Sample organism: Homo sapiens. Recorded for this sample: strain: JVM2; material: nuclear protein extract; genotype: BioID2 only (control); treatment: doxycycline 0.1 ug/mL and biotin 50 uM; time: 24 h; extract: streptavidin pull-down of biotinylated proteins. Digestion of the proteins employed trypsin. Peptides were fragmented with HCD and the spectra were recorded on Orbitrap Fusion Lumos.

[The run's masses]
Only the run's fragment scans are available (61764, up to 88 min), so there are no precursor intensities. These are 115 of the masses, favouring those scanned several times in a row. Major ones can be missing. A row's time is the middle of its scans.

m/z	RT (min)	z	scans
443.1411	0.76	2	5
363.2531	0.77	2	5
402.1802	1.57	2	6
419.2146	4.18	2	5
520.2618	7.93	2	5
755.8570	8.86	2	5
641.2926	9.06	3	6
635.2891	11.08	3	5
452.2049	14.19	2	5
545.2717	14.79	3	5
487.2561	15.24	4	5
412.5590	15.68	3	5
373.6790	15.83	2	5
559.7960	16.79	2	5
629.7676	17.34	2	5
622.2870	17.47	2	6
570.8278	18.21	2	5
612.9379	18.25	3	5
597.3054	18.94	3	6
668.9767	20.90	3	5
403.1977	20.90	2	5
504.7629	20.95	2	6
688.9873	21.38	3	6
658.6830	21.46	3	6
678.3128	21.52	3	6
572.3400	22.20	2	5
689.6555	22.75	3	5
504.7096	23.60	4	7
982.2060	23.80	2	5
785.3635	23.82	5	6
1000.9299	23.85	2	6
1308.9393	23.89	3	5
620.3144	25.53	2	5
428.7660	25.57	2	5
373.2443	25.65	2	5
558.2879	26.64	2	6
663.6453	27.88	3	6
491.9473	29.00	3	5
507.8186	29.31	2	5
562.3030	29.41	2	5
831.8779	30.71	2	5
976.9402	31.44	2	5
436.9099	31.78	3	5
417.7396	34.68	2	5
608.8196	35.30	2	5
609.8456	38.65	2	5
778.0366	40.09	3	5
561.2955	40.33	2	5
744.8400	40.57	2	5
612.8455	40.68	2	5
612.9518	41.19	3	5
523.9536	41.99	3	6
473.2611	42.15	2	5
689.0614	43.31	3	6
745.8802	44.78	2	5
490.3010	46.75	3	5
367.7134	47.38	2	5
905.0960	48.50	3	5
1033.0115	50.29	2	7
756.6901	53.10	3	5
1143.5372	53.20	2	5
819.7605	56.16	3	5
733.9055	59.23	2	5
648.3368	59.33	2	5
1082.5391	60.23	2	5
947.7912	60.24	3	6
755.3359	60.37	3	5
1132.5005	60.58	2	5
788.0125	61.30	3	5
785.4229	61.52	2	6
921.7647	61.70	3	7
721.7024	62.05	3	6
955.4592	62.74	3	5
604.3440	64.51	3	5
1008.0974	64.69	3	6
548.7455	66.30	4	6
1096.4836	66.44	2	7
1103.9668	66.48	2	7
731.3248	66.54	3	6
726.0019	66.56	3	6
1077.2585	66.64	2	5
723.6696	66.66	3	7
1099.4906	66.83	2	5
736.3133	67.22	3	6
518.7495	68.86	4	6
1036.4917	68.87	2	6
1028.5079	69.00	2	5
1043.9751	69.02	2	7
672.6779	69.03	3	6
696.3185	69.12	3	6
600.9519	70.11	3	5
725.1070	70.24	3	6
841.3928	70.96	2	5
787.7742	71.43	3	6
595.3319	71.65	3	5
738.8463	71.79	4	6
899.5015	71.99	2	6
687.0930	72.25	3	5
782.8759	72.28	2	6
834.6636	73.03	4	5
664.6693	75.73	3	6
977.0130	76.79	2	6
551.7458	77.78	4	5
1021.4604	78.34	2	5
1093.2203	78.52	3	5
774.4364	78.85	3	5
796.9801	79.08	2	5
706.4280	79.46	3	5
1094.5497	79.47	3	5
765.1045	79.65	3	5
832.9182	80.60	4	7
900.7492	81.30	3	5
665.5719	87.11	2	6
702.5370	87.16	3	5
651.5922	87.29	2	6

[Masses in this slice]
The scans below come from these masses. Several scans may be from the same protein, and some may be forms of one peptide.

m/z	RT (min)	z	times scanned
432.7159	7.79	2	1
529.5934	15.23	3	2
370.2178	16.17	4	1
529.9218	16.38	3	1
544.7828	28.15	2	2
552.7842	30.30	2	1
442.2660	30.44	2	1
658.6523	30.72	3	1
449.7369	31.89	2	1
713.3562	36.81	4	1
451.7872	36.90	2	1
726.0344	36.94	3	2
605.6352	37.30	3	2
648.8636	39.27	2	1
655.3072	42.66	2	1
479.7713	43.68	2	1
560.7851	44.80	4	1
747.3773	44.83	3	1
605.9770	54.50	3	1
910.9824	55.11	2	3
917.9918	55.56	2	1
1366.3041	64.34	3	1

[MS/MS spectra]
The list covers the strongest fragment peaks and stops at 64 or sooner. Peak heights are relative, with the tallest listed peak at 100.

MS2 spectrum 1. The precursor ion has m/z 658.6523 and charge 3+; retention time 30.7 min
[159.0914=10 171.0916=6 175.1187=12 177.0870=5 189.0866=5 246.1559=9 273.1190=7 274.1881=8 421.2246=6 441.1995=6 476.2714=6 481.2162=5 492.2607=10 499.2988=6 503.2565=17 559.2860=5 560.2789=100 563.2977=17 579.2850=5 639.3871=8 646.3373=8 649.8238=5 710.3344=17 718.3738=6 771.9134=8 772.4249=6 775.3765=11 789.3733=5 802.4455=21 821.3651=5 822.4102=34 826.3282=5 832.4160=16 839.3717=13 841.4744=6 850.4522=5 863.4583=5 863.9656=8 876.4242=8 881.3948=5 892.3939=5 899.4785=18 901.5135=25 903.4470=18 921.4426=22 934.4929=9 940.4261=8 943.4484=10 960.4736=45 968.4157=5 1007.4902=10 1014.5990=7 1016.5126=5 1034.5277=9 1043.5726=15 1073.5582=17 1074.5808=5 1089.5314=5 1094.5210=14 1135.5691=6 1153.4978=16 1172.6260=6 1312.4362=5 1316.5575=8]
Peaks accounted for: {"175.12": "y1", "421.22": "y3", "492.26": "y4", "563.30": "y5", "710.33": "y6", "839.37": "y7", "940.43": "y8", "579.29": "b5", "921.44": "b8", "1034.53": "b9", "1135.57": "b10", "499.30": "y5-CH4SO", "646.34": "y6-CH4SO", "821.37": "y7-H2O", "876.42": "y8-CH4SO", "775.38": "b7-H2O", "903.45": "b8-H2O", "1016.51": "b9-H2O", "559.29": "b10-H2O 2+"}
Likeliest peptide: ELQAHVDQITEM(+15.99)AAVM(+15.99)R, secure

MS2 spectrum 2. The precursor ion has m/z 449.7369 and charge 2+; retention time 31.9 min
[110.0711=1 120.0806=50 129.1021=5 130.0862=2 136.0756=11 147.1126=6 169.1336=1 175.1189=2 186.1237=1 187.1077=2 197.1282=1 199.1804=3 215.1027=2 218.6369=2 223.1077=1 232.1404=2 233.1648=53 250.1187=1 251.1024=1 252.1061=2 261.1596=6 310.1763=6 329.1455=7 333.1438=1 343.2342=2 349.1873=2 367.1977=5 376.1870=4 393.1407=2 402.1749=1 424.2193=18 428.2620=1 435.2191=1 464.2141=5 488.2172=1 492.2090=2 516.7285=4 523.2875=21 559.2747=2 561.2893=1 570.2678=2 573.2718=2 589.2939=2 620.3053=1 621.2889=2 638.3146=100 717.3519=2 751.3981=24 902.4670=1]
Peaks accounted for: {"147.11": "y1", "310.18": "y2", "367.20": "y3", "424.22": "y4", "523.29": "y5", "638.31": "y6", "751.40": "y7", "261.16": "b2", "376.19": "b3", "589.29": "b6", "129.10": "y1-H2O", "130.09": "y1-NH3", "349.19": "y3-H2O", "620.31": "y6-H2O", "621.29": "y6-NH3", "233.16": "a2", "187.11": "internal DV-CO", "215.10": "internal DV", "329.15": "internal DVGG", "120.08": "imm(F)", "136.08": "imm(Y)"}
Likeliest peptide: FIDVGGYK, secure

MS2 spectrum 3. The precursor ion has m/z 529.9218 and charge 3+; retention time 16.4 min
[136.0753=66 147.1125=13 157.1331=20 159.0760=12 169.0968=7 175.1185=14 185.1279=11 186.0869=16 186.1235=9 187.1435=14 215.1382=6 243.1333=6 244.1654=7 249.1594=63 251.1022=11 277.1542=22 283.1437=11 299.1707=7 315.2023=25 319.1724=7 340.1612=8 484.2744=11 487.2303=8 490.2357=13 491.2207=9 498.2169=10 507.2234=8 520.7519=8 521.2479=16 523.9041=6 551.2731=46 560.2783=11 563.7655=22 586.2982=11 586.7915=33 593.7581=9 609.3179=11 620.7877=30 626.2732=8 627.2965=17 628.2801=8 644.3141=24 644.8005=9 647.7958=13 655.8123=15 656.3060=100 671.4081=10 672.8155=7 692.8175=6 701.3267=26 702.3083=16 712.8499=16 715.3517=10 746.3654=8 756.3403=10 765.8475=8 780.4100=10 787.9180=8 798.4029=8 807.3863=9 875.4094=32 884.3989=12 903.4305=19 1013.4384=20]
Peaks accounted for: {"175.12": "y1", "319.17": "y3", "490.24": "y5", "627.30": "y6", "756.34": "y7", "884.40": "y8", "1013.44": "y9", "507.22": "y9 2+", "563.77": "y10 2+", "620.79": "y11 2+", "656.31": "y12 2+", "712.85": "y13 2+", "277.15": "b2", "498.22": "y9-H2O 2+", "647.80": "y12-NH3 2+", "249.16": "a2", "157.13": "internal LA-CO", "185.13": "internal LA", "186.09": "internal AN", "215.14": "internal IE-CO", "243.13": "internal IE", "299.17": "internal LAN", "136.08": "imm(Y)"}
Likeliest peptide: YLANIEQQ(+0.98)HGNSGR, favoured; alternatively YLANIEQQHGN(+0.98)SGR, outside chance; alternatively YLANIEQ(+0.98)QHGNSGR, outside chance

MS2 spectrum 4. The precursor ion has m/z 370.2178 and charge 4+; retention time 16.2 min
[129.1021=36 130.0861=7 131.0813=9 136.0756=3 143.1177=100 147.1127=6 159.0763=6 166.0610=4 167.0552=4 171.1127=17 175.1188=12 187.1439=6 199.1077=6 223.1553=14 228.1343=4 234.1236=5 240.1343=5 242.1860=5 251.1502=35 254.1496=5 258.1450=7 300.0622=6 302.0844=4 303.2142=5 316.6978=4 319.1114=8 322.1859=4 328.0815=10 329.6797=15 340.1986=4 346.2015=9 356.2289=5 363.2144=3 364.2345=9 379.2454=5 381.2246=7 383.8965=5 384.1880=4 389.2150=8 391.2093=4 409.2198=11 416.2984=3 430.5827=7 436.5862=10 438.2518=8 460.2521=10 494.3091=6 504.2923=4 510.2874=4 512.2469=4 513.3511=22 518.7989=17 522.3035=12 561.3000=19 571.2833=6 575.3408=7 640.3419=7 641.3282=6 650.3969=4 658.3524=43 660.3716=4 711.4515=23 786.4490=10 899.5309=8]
Peaks accounted for: {"147.11": "y1", "389.22": "y3", "460.25": "y4", "561.30": "y5", "658.35": "y6", "329.68": "y6 2+", "786.45": "y7", "899.53": "y8", "518.80": "y9 2+", "346.20": "y9 3+", "575.34": "y10 2+", "383.90": "y10 3+", "436.59": "y12 3+", "171.11": "b2", "228.13": "b3", "129.10": "y1-H2O", "130.09": "y1-NH3", "258.15": "y2-NH3", "640.34": "y6-H2O", "641.33": "y6-NH3", "510.29": "y9-NH3 2+", "143.12": "a2", "131.08": "internal GT-CO", "159.08": "internal GT", "199.11": "internal PT", "223.16": "internal LH-CO", "242.19": "internal LK", "251.15": "internal LH", "364.23": "internal LHL", "379.25": "internal HLK", "384.19": "internal PTAN", "409.22": "internal GTLH", "512.25": "internal PTANQ"}
Likeliest peptide: GIGTLHLKPTANQK, secure

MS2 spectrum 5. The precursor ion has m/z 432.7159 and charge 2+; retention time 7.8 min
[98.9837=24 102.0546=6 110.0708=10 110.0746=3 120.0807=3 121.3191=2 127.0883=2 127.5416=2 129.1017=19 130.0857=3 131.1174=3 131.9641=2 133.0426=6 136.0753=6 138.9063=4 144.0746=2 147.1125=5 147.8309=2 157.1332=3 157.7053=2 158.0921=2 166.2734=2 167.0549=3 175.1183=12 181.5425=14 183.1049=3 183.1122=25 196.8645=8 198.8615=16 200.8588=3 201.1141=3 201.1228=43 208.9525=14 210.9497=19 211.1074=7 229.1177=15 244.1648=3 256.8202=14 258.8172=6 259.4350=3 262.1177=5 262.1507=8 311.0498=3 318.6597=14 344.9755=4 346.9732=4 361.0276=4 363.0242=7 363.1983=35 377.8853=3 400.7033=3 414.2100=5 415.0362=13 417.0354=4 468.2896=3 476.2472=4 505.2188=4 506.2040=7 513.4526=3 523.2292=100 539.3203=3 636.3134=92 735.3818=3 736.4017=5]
Peaks accounted for: {"175.12": "y1", "262.15": "y2", "363.20": "y3", "523.23": "y4", "262.12": "y4 2+", "636.31": "y5", "318.66": "y5 2+", "735.38": "y6", "229.12": "b2", "158.09": "y1-NH3", "505.22": "y4-H2O", "506.20": "y4-NH3", "211.11": "b2-H2O", "102.05": "a1", "201.12": "a2", "133.04": "imm(C(cam))"}
Likeliest peptide: EVIC(+57.02)TSR, secure

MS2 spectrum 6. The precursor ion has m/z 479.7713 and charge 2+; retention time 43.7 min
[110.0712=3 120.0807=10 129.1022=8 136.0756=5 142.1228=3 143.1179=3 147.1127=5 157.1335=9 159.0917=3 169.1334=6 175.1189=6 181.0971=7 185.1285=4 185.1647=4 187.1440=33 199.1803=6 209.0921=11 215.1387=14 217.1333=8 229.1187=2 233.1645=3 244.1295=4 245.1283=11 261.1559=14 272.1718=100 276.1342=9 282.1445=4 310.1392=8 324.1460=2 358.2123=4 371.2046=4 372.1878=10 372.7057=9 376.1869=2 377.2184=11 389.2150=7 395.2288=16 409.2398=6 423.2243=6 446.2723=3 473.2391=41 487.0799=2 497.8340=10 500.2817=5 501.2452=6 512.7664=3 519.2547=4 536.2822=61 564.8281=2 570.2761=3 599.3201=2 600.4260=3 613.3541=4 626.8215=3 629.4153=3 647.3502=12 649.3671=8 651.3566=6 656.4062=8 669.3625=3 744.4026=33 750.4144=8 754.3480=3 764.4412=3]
Peaks accounted for: {"175.12": "y1", "272.17": "y2", "500.28": "y4", "647.35": "y5", "744.40": "y6", "372.71": "y6 2+", "423.22": "y7 2+", "215.14": "b2", "669.36": "b6-H2O", "187.14": "a2", "358.21": "internal PFL", "376.19": "internal FLD", "473.24": "internal PFLD", "120.08": "imm(F)"}
Likeliest peptide: LTPFLDPR, secure

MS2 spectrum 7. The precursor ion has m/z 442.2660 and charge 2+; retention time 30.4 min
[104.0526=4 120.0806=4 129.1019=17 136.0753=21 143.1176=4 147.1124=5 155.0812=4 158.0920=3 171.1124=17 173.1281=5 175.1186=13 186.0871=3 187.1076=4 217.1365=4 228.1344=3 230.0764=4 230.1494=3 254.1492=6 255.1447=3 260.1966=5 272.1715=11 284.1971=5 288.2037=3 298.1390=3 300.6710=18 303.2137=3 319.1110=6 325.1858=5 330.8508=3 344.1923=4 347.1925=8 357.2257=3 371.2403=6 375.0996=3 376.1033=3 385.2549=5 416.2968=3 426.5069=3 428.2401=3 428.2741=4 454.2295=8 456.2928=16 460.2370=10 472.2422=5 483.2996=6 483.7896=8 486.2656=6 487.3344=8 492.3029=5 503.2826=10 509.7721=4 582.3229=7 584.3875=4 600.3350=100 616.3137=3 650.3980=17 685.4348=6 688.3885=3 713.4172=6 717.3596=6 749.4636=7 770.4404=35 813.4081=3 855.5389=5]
Peaks accounted for: {"147.11": "y1", "347.19": "y3", "503.28": "y5", "600.34": "y6", "300.67": "y6 2+", "713.42": "y7", "770.44": "y8", "171.11": "b2", "284.20": "b3", "129.10": "y1-H2O", "582.32": "y6-H2O", "143.12": "a2", "155.08": "internal PG", "228.13": "internal GVA", "254.15": "internal PGV", "325.19": "internal GLPG", "454.23": "internal PGVAE"}
Likeliest peptide: IGLPGVAEK, secure

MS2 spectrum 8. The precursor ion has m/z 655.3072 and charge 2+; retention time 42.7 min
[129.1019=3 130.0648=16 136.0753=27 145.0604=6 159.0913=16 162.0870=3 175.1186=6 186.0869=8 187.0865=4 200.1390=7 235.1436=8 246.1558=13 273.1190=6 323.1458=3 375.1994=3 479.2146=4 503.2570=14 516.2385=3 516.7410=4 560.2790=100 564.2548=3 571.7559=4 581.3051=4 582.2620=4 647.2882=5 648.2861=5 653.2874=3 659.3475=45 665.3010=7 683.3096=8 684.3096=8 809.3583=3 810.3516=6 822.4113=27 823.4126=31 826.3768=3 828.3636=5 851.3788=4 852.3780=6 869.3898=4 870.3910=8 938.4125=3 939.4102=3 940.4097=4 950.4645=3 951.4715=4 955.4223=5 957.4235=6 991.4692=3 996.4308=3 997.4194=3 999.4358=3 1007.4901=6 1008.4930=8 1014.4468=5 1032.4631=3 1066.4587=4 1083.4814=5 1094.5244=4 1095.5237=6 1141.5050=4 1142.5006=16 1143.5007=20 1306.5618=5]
Peaks accounted for: {"175.12": "y1", "246.16": "y2", "823.41": "y7", "1007.49": "y9", "1094.52": "y10", "1095.52": "y10 M+1"}
Likeliest peptide: SQSPSPKNESAR and a sodium ion in place of a proton (+21.982 Da), position not fixed by the fragments, outside chance

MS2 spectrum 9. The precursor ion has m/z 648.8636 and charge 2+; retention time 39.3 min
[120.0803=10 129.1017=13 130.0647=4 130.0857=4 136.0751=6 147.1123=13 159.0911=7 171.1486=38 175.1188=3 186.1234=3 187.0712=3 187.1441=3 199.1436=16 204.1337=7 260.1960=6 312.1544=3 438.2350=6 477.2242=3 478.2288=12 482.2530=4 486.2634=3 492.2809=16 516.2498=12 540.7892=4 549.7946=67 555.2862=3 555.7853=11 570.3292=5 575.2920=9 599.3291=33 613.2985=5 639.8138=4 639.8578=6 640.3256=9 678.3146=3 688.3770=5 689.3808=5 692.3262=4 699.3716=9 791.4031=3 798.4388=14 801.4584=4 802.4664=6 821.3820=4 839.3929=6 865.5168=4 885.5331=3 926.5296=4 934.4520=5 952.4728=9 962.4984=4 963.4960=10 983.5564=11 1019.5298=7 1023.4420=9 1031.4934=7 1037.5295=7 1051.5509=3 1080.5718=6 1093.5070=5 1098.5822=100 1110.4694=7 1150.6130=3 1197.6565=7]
Peaks accounted for: {"147.11": "y1", "260.20": "y2", "570.33": "y4", "699.37": "y5", "798.44": "y6", "926.53": "y7", "983.56": "y8", "492.28": "y8 2+", "1098.58": "y9", "549.79": "y9 2+", "1197.66": "y10", "599.33": "y10 2+", "199.14": "b2", "1037.53": "b9", "1150.61": "b10", "129.10": "y1-H2O", "130.09": "y1-NH3", "1080.57": "y9-H2O", "540.79": "y9-H2O 2+", "171.15": "a2", "639.86": "parent-H2O 2+", "186.12": "internal GK", "120.08": "imm(F)", "136.08": "imm(Y)"}
Likeliest peptide: VVN(+0.98)GKVEYFLK, secure

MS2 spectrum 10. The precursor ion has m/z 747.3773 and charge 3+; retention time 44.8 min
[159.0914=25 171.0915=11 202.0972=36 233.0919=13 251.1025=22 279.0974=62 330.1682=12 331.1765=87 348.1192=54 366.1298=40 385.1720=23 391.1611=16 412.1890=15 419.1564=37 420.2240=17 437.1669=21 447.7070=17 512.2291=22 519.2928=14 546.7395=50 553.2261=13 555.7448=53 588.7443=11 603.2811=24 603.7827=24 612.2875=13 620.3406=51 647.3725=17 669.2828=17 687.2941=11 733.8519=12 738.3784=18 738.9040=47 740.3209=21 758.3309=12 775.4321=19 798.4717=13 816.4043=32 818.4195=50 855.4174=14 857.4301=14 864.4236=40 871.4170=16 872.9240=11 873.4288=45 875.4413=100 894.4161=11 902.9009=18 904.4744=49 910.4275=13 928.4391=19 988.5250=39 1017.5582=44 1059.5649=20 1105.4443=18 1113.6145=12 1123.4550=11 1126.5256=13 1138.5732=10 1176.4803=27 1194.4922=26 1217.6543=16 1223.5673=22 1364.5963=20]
Peaks accounted for: {"647.37": "y6", "775.43": "y7", "904.47": "y8", "1017.56": "y9", "412.19": "b7 2+", "447.71": "b8 2+", "512.23": "b9 2+", "555.74": "b10 2+", "1223.57": "b11", "612.29": "b11 2+", "1113.61": "y10-NH3", "546.74": "b10-H2O 2+", "603.28": "b11-H2O 2+", "330.17": "internal ESL", "603.78": "b11-H2O 2+ M+1"}
Likeliest peptide: LRDHDDAAESLIEQTTALNK, probable

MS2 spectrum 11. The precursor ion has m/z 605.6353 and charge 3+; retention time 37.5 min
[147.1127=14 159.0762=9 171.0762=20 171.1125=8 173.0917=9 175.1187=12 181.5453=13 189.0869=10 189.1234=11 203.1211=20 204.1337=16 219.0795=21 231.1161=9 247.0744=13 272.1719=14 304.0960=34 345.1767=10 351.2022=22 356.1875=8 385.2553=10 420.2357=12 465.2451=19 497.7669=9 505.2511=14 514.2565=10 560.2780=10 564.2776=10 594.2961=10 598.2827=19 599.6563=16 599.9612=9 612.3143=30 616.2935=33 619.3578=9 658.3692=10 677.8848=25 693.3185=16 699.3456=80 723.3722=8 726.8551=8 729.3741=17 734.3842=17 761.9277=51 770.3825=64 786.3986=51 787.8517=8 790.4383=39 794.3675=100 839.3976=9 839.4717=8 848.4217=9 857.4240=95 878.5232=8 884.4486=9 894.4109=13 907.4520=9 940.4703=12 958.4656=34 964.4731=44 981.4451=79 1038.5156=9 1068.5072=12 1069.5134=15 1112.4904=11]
Peaks accounted for: {"147.11": "y1", "204.13": "y2", "351.20": "y3", "465.25": "y4", "612.31": "y5", "699.35": "y6", "770.38": "y7", "345.18": "b3", "173.09": "b3 2+", "616.29": "b6", "729.37": "b7", "786.40": "b8", "839.40": "y8-H2O", "1068.51": "y11-H2O", "726.86": "y15-H2O 2+", "598.28": "b6-H2O", "356.19": "b7-H2O 2+", "940.47": "b10-H2O", "514.26": "b11-H2O 2+", "599.96": "parent-NH3 3+", "159.08": "internal SA", "171.08": "internal TS-H2O", "171.11": "internal LG", "189.09": "internal TS", "1069.51": "y11-H2O M+1"}
Likeliest peptide: KTDPSSLGATSASFNFGK, secure
Likely co-fragmented peptide: DMGITEYEPR, 2+, precursor 605.77. Ions: y1 175.12, b2 247.07, y2 272.17, b3 304.10, y4 564.28, y5 693.32, y6 794.37, y7 907.45, y8 964.47

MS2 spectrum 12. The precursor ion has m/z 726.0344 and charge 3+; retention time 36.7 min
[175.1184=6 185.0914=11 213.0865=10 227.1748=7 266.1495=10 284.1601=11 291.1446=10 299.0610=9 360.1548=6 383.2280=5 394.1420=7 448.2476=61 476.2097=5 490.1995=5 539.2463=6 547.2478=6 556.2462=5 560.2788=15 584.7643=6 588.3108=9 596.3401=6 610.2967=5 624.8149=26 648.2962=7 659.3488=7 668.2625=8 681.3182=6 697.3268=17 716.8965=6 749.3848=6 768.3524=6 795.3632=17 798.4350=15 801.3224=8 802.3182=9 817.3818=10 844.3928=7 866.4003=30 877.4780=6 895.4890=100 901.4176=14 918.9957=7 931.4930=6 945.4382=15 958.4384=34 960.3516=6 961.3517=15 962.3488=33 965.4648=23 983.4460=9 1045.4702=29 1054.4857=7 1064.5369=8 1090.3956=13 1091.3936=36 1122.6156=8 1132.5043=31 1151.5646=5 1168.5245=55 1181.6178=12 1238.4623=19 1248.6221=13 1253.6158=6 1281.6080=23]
Peaks accounted for: {"798.44": "y7", "895.49": "y8", "448.25": "y8 2+", "1122.62": "y11", "681.32": "b6", "768.35": "b7", "983.45": "b9", "1054.49": "b10", "1168.52": "b12", "584.76": "b12 2+", "1281.61": "b13", "877.48": "y8-H2O", "547.25": "b11-H2O 2+", "901.42": "b18-H2O 2+", "1253.62": "a13", "539.25": "internal PPQDT"}
Likeliest peptide: DLSDHLSSQAGGLPPQDTPIK, probable

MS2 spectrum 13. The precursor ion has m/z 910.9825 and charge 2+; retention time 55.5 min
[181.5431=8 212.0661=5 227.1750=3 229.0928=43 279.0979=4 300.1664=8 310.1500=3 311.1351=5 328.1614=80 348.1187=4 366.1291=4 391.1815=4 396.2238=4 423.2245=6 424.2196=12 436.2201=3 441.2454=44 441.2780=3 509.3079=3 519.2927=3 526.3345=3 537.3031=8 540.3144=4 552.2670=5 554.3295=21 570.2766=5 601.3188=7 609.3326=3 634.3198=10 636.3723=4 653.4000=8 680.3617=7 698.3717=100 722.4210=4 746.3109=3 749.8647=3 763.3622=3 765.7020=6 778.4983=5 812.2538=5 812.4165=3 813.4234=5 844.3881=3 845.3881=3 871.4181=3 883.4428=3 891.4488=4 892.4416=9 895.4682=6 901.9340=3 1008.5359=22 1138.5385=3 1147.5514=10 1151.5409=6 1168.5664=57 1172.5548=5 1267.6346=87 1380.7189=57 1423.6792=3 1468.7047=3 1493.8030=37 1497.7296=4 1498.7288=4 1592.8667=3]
Peaks accounted for: {"391.18": "y3", "601.32": "y5", "698.37": "y6", "812.42": "y7", "1008.54": "y9", "1168.57": "y10", "1267.63": "y11", "634.32": "y11 2+", "1380.72": "y12", "1493.80": "y13", "1592.87": "y14", "229.09": "b2", "328.16": "b3", "441.25": "b4", "554.33": "b5", "653.40": "b6", "813.42": "b7", "680.36": "y6-H2O", "891.45": "y8-H2O", "892.44": "y8-NH3", "1151.54": "y10-NH3", "212.07": "b2-NH3", "310.15": "b3-H2O", "311.14": "b3-NH3", "424.22": "b4-NH3", "537.30": "b5-NH3", "636.37": "b6-NH3", "895.47": "b8-NH3", "300.17": "a3", "526.33": "a5", "227.18": "internal LI", "423.22": "internal PPID", "519.29": "internal PNPPI", "552.27": "internal PPIDE"}
Likeliest peptide: NNVLIVC(+57.02)VPNPPIDEK, secure

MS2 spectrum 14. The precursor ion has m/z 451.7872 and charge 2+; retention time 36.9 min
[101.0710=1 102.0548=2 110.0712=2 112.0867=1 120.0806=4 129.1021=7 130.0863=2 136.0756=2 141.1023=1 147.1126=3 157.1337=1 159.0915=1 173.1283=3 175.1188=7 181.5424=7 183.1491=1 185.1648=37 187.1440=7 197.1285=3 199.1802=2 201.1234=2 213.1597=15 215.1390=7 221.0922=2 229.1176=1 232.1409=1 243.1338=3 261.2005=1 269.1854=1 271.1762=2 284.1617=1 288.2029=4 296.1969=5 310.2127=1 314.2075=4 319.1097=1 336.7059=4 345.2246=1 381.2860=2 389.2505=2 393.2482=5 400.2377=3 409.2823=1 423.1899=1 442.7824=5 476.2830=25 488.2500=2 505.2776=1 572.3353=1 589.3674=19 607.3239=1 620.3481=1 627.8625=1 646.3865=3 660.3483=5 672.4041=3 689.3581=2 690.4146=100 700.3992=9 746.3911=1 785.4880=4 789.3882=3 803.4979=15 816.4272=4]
Peaks accounted for: {"175.12": "y1", "288.20": "y2", "389.25": "y3", "476.28": "y4", "589.37": "y5", "690.41": "y6", "803.50": "y7", "213.16": "b2", "314.21": "b3", "271.18": "y2-NH3", "572.34": "y5-NH3", "672.40": "y6-H2O", "336.71": "y6-H2O 2+", "785.49": "y7-H2O", "393.25": "y7-H2O 2+", "296.20": "b3-H2O", "409.28": "b4-H2O", "185.16": "a2", "442.78": "parent-H2O 2+", "173.13": "internal IS-CO", "187.14": "internal LT-CO", "197.13": "internal LT-H2O", "201.12": "internal IS", "215.14": "internal LT", "112.09": "imm(R-NH3)"}
Likeliest peptide: VLTISTLR, secure

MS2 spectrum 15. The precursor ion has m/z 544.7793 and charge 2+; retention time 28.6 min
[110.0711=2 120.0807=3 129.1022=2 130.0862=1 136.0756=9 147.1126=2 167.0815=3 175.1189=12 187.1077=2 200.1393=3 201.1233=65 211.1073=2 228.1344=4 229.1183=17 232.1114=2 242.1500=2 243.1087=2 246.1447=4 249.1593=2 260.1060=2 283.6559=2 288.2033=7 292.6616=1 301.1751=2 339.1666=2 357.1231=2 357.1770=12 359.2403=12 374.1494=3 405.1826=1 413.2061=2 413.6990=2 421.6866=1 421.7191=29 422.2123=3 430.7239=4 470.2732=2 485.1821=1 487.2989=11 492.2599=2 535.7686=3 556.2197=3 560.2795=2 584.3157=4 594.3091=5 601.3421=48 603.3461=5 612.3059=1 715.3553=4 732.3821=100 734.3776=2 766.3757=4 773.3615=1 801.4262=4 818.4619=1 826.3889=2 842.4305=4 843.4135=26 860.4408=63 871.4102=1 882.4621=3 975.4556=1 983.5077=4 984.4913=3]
Peaks accounted for: {"175.12": "y1", "288.20": "y2", "359.24": "y3", "487.30": "y4", "601.34": "y5", "301.18": "y5 2+", "732.38": "y6", "860.44": "y7", "430.72": "y7 2+", "229.12": "b2", "357.18": "b3", "470.27": "y4-NH3", "584.32": "y5-NH3", "292.66": "y5-NH3 2+", "715.36": "y6-NH3", "843.41": "y7-NH3", "422.21": "y7-NH3 2+", "211.11": "b2-H2O", "339.17": "b3-H2O", "201.12": "a2", "232.11": "internal QM-CO", "242.15": "internal LQ", "243.11": "internal NQ", "260.11": "internal QM", "374.15": "internal QMN"}
Likeliest peptide: DLQMNQALR, secure

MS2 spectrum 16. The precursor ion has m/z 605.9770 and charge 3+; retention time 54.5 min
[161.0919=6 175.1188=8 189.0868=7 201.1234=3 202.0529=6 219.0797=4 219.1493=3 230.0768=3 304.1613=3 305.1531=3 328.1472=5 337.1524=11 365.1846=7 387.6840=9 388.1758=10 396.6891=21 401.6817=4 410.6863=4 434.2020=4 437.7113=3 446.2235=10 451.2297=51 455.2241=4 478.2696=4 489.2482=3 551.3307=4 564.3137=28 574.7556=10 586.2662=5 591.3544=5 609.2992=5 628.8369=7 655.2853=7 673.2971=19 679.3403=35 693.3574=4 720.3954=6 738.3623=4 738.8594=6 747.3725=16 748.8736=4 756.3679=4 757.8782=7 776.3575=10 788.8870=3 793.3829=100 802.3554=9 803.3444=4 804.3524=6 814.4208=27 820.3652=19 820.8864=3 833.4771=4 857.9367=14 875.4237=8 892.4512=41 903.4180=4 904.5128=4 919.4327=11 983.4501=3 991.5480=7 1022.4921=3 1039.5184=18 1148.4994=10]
Peaks accounted for: {"365.18": "y3", "478.27": "y4", "591.35": "y5", "720.40": "y6", "833.48": "y7", "904.51": "y8", "991.55": "y9", "628.84": "y11 2+", "693.36": "y12 2+", "757.88": "y13 2+", "814.42": "y14 2+", "857.94": "y15 2+", "189.09": "b2", "983.45": "b9", "748.87": "y13-H2O 2+", "161.09": "a2"}
Likeliest peptide: TSLEEHQSALELIMSK, secure

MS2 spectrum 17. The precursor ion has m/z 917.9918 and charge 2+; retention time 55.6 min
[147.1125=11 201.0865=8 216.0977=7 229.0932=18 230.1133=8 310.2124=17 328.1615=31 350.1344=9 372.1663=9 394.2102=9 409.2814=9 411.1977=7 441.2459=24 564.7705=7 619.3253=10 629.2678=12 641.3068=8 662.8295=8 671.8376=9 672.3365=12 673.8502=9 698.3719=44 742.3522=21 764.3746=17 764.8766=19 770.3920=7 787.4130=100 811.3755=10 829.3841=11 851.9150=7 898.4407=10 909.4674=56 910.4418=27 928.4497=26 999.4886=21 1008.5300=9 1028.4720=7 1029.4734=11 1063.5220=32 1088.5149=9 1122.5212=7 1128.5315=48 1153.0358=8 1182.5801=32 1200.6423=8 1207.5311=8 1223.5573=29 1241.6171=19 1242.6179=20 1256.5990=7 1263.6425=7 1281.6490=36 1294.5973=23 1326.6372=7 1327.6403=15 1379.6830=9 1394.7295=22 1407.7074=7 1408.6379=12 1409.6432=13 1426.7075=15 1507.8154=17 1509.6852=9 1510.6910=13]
Compared with scan 13, this peptide measures about 14.02 Da heavier. Shared peaks include scan 13's b2, b3, b4, y6 and y9. Shifted by that mass: that scan's y10 to 1182.58, y11 to 1281.65, y12 to 1394.73, y13 to 1507.82.
Peaks accounted for: {"147.11": "y1", "698.37": "y6", "909.47": "y8", "1008.53": "y9", "1182.58": "y10", "1281.65": "y11", "1394.73": "y12", "1507.82": "y13", "229.09": "b2", "328.16": "b3", "441.25": "b4", "1263.64": "y11-H2O"}
Likeliest peptide: NNVLIVC(+71.04)VPNPPIDEK, probable

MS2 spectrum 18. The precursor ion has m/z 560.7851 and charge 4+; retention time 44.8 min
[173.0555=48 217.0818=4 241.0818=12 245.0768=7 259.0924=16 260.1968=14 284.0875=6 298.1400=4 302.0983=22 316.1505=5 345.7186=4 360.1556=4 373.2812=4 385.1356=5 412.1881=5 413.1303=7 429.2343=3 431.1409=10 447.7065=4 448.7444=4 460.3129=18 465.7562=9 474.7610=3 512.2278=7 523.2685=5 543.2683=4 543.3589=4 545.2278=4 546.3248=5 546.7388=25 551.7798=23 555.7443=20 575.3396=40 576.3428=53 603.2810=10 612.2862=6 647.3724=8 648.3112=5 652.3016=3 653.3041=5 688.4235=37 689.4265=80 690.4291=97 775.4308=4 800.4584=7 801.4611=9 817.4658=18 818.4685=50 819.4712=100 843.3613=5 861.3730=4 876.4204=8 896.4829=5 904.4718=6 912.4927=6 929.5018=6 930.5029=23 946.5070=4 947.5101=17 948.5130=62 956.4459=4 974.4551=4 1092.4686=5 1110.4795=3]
Same neutral mass as scan 10, at another charge and at about the same time. Recurring here: that scan's b7 2+, b8 2+, b9 2+, b10 2+, b11 2+, y6, y7 and y8.
Peaks accounted for: {"546.32": "y5", "647.37": "y6", "775.43": "y7", "904.47": "y8", "412.19": "b7 2+", "447.71": "b8 2+", "512.23": "b9 2+", "1110.48": "b10", "555.74": "b10 2+", "612.29": "b11 2+", "1092.47": "b10-H2O", "546.74": "b10-H2O 2+", "603.28": "b11-H2O 2+"}
Likeliest peptide: LRDHDDAAESLIEQTTALNK, probable
Likely co-fragmented peptide: GDEELDSLIK, 2+, precursor 559.78. Ions: b2 173.06, y2 260.20, b3 302.10, y3 373.28, b4 431.14, y4 460.31, y5 575.34, y6 688.42, y7 817.47, y8 946.51

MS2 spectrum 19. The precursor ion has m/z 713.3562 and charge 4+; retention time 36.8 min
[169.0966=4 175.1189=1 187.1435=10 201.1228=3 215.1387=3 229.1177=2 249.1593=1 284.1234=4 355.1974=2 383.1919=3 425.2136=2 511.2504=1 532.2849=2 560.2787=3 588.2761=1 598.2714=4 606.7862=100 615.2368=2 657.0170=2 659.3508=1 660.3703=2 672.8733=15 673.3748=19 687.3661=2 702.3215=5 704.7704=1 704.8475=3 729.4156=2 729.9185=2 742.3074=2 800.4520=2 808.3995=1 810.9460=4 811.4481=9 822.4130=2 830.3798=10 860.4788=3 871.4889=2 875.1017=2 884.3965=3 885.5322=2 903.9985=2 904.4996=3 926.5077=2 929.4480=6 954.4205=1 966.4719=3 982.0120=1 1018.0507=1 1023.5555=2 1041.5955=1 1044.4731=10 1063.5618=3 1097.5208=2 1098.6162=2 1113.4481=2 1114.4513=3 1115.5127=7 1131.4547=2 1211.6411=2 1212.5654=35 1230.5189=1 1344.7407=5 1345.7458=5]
Peaks accounted for: {"926.51": "y8", "1063.56": "y9", "532.28": "y9 2+", "355.20": "y9 3+", "1344.74": "y12", "672.87": "y12 2+", "729.42": "y13 2+", "810.95": "y14 2+", "860.48": "y15 2+", "904.00": "y16 2+", "229.12": "b2", "884.40": "b8", "1131.45": "b10", "1230.52": "b11", "1113.45": "b10-H2O", "201.12": "a2", "673.37": "y12 2+ M+1", "729.92": "y13 2+ M+1", "904.50": "y16 2+ M+1", "1114.45": "b10-H2O M+1", "1345.75": "y12 M+1"}
Likeliest peptide: VETVHC(+57.02)SAC(+57.02)SVYIPALHSSVQQHLK, probable
Likely co-fragmented peptide: TLPADVQNYYSR, 2+, precursor 713.85. Ions: y1 175.12, b2 215.14, y3 425.21, y4 588.28, y5 702.32, y6 830.38, y7 929.45, y8 1044.47, y9 1115.51, y10 1212.57

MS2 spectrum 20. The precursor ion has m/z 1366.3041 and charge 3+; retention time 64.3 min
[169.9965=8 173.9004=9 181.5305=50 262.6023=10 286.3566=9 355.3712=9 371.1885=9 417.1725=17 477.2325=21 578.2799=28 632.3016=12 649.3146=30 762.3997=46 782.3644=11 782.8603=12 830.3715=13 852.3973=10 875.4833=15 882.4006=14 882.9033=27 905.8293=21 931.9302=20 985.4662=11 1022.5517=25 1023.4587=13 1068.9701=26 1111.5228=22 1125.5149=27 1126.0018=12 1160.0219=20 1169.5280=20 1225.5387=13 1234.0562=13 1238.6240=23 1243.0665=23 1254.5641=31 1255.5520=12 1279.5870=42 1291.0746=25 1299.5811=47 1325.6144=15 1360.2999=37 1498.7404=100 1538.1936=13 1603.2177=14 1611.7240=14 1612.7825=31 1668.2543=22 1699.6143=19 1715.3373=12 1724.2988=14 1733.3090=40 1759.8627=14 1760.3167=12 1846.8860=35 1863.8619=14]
Peaks accounted for: {"477.23": "y5", "578.28": "y6", "649.31": "y7", "762.40": "y8", "875.48": "y9", "1022.55": "y10", "1238.62": "y12", "1498.74": "y14", "1612.78": "y15", "1759.86": "y16", "1846.89": "y17", "417.17": "b4", "632.30": "b6", "1254.56": "b12", "1325.61": "b13", "782.36": "b15 2+", "882.40": "b17 2+", "931.93": "b18 2+", "1068.97": "b20 2+", "1125.51": "b21 2+", "1299.58": "b24 2+", "1724.30": "b31 2+", "1023.46": "b10-NH3", "1160.02": "b22-H2O 2+", "1234.06": "b23-NH3 2+", "1291.07": "b24-NH3 2+", "1360.30": "parent-NH3 3+", "782.86": "b15 2+ M+1", "882.90": "b17 2+ M+1"}
Likeliest peptide: SNNTSKPSHSVDAHTAEVNC(+57.02)LSFNPYSEFILATGSADK via the M+1 peak, favoured; alternatively SNNTSKPSHSVDAHTAEVN(+0.98)C(+57.02)LSFNPYSEFILATGSADK, outside chance

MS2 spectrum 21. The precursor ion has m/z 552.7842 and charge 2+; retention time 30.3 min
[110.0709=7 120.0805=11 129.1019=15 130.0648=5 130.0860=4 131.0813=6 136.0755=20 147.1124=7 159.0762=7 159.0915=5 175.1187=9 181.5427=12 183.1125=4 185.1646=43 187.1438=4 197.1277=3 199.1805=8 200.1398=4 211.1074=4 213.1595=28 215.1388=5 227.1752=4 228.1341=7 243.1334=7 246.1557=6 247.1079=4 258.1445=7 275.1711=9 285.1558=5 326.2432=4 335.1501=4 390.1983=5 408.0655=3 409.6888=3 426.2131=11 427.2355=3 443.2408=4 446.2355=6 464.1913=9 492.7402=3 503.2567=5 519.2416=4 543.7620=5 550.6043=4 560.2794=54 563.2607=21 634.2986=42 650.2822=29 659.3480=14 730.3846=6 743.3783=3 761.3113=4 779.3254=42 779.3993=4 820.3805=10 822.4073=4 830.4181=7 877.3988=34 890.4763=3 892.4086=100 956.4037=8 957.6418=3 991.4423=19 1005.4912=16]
Peaks accounted for: {"147.11": "y1", "275.17": "y2", "390.20": "y3", "519.24": "y4", "650.28": "y5", "779.33": "y6", "892.41": "y7", "1005.49": "y8", "213.16": "b2", "326.24": "b3", "129.10": "y1-H2O", "130.09": "y1-NH3", "258.14": "y2-NH3", "761.31": "y6-H2O", "185.16": "a2", "199.18": "internal LL-CO", "215.14": "internal LE-CO", "227.18": "internal LL", "243.13": "internal LE"}
Likeliest peptide: VLLEMEDQK, secure

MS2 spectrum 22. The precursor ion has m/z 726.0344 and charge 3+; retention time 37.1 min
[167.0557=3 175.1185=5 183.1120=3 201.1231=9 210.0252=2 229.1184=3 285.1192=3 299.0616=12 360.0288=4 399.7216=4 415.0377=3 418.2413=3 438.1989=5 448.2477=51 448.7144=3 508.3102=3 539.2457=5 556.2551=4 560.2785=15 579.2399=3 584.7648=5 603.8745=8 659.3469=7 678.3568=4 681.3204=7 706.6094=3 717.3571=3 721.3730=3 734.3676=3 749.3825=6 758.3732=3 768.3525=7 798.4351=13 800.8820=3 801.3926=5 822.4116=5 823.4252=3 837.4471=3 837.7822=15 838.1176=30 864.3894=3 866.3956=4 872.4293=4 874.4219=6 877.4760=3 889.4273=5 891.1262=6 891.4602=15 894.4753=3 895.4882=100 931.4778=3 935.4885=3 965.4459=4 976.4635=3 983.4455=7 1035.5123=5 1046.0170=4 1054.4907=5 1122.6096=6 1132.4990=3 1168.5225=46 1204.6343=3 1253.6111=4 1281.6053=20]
Same precursor as scan 12 and at about the same time. Shared peaks include that scan's b9, b12, b12 2+, b13, y7, y8, y8 2+ and y11.
Peaks accounted for: {"798.44": "y7", "399.72": "y7 2+", "895.49": "y8", "448.25": "y8 2+", "1122.61": "y11", "229.12": "b2", "681.32": "b6", "768.35": "b7", "983.45": "b9", "556.26": "b11 2+", "1168.52": "b12", "584.76": "b12 2+", "1281.61": "b13", "877.48": "y8-H2O", "201.12": "a2", "1253.61": "a13", "438.20": "internal PPQD", "539.25": "internal PPQDT"}
Likeliest peptide: DLSDHLSSQAGGLPPQDTPIK, probable

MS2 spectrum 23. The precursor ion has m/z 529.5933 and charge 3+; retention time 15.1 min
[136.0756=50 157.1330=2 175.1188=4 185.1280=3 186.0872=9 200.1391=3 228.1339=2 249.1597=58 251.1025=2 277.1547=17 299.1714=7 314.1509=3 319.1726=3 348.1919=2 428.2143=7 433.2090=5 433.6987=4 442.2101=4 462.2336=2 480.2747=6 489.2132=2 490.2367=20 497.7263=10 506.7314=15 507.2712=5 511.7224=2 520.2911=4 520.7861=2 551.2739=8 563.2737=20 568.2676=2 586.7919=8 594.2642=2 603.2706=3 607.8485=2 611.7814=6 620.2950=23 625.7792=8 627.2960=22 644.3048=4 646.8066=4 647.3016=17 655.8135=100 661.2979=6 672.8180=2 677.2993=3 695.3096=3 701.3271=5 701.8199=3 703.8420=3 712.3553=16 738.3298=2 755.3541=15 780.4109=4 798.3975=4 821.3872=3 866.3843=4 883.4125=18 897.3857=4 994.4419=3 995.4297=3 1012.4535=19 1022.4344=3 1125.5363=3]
Peaks accounted for: {"175.12": "y1", "319.17": "y3", "490.24": "y5", "627.30": "y6", "314.15": "y6 2+", "755.35": "y7", "883.41": "y8", "442.21": "y8 2+", "1012.45": "y9", "506.73": "y9 2+", "1125.54": "y10", "563.27": "y10 2+", "620.30": "y11 2+", "655.81": "y12 2+", "712.36": "y13 2+", "277.15": "b2", "348.19": "b3", "462.23": "b4", "738.33": "y7-NH3", "866.38": "y8-NH3", "433.70": "y8-NH3 2+", "994.44": "y9-H2O", "995.43": "y9-NH3", "497.73": "y9-H2O 2+", "611.78": "y11-NH3 2+", "646.81": "y12-H2O 2+", "647.30": "y12-NH3 2+", "703.84": "y13-NH3 2+", "249.16": "a2", "157.13": "internal LA-CO", "185.13": "internal LA", "186.09": "internal AN", "200.14": "internal NI-CO", "228.13": "internal NI", "299.17": "internal LAN", "428.21": "internal ANIE", "136.08": "imm(Y)"}
Likeliest peptide: YLANIEQQHGNSGR, secure

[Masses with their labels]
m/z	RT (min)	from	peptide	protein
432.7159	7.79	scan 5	EVIC(+57.02)TSR	LSM4
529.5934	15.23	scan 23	YLANIEQQHGNSGR	NUP50
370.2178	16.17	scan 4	GIGTLHLKPTANQK	NUP50
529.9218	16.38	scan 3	YLANIEQQ(+0.98)HGNSGR (site uncertain)	NUP50
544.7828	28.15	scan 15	DLQMNQALR	TRAF3IP3
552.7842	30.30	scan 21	VLLEMEDQK	TRAF3IP3
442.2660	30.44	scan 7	IGLPGVAEK	EXOSC5
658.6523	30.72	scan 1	ELQAHVDQITEM(+15.99)AAVM(+15.99)R	FGFR1OP2
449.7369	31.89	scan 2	FIDVGGYK	PPP1R10
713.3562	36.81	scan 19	VETVHC(+57.02)SAC(+57.02)SVYIPALHSSVQQHLK	ZNF326
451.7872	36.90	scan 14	VLTISTLR	BPTF
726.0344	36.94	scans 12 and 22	DLSDHLSSQAGGLPPQDTPIK	TRAF3IP3
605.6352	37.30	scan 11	KTDPSSLGATSASFNFGK	NUP50
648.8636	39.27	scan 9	VVN(+0.98)GKVEYFLK	CBX3
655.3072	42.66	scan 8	SQSPSPKNESAR plus a sodium ion in place of a proton (+21.982 Da), site not determined (only a guess)	SCAF11, if the peptide is right
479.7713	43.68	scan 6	LTPFLDPR	INTS13
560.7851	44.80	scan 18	LRDHDDAAESLIEQTTALNK	FGFR1OP2
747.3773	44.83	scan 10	LRDHDDAAESLIEQTTALNK	FGFR1OP2
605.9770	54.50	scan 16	TSLEEHQSALELIMSK	FGFR1OP2
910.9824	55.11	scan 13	NNVLIVC(+57.02)VPNPPIDEK	NUP50
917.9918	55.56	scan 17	NNVLIVC(+71.04)VPNPPIDEK	NUP50
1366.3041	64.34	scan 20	SNNTSKPSHSVDAHTAEVNC(+57.02)LSFNPYSEFILATGSADK via the M+1 peak (uncertain)	RBBP4

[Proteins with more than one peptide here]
- Scans 1, 10, 16 and 18: 3 peptides of FGFR1 oncogene partner 2 (FGFR1OP2, Q9NVK5). These scans cover residues 19-38, 88-103 and 171-187 of its 253 residues.
- Scans 3, 4, 11, 13, 17 and 23: 4 peptides of Nuclear pore complex protein Nup50 (NUP50, Q9UKX7). These scans cover residues 193-206, 258-275, 377-390 and 422-437 of its 468 residues.
- Scans 12, 15, 21 and 22: 3 peptides of TRAF3-interacting JNK-activating modulator (TRAF3IP3, Q9Y228). These scans cover residues 137-157, 268-276 and 357-365 of its 551 residues.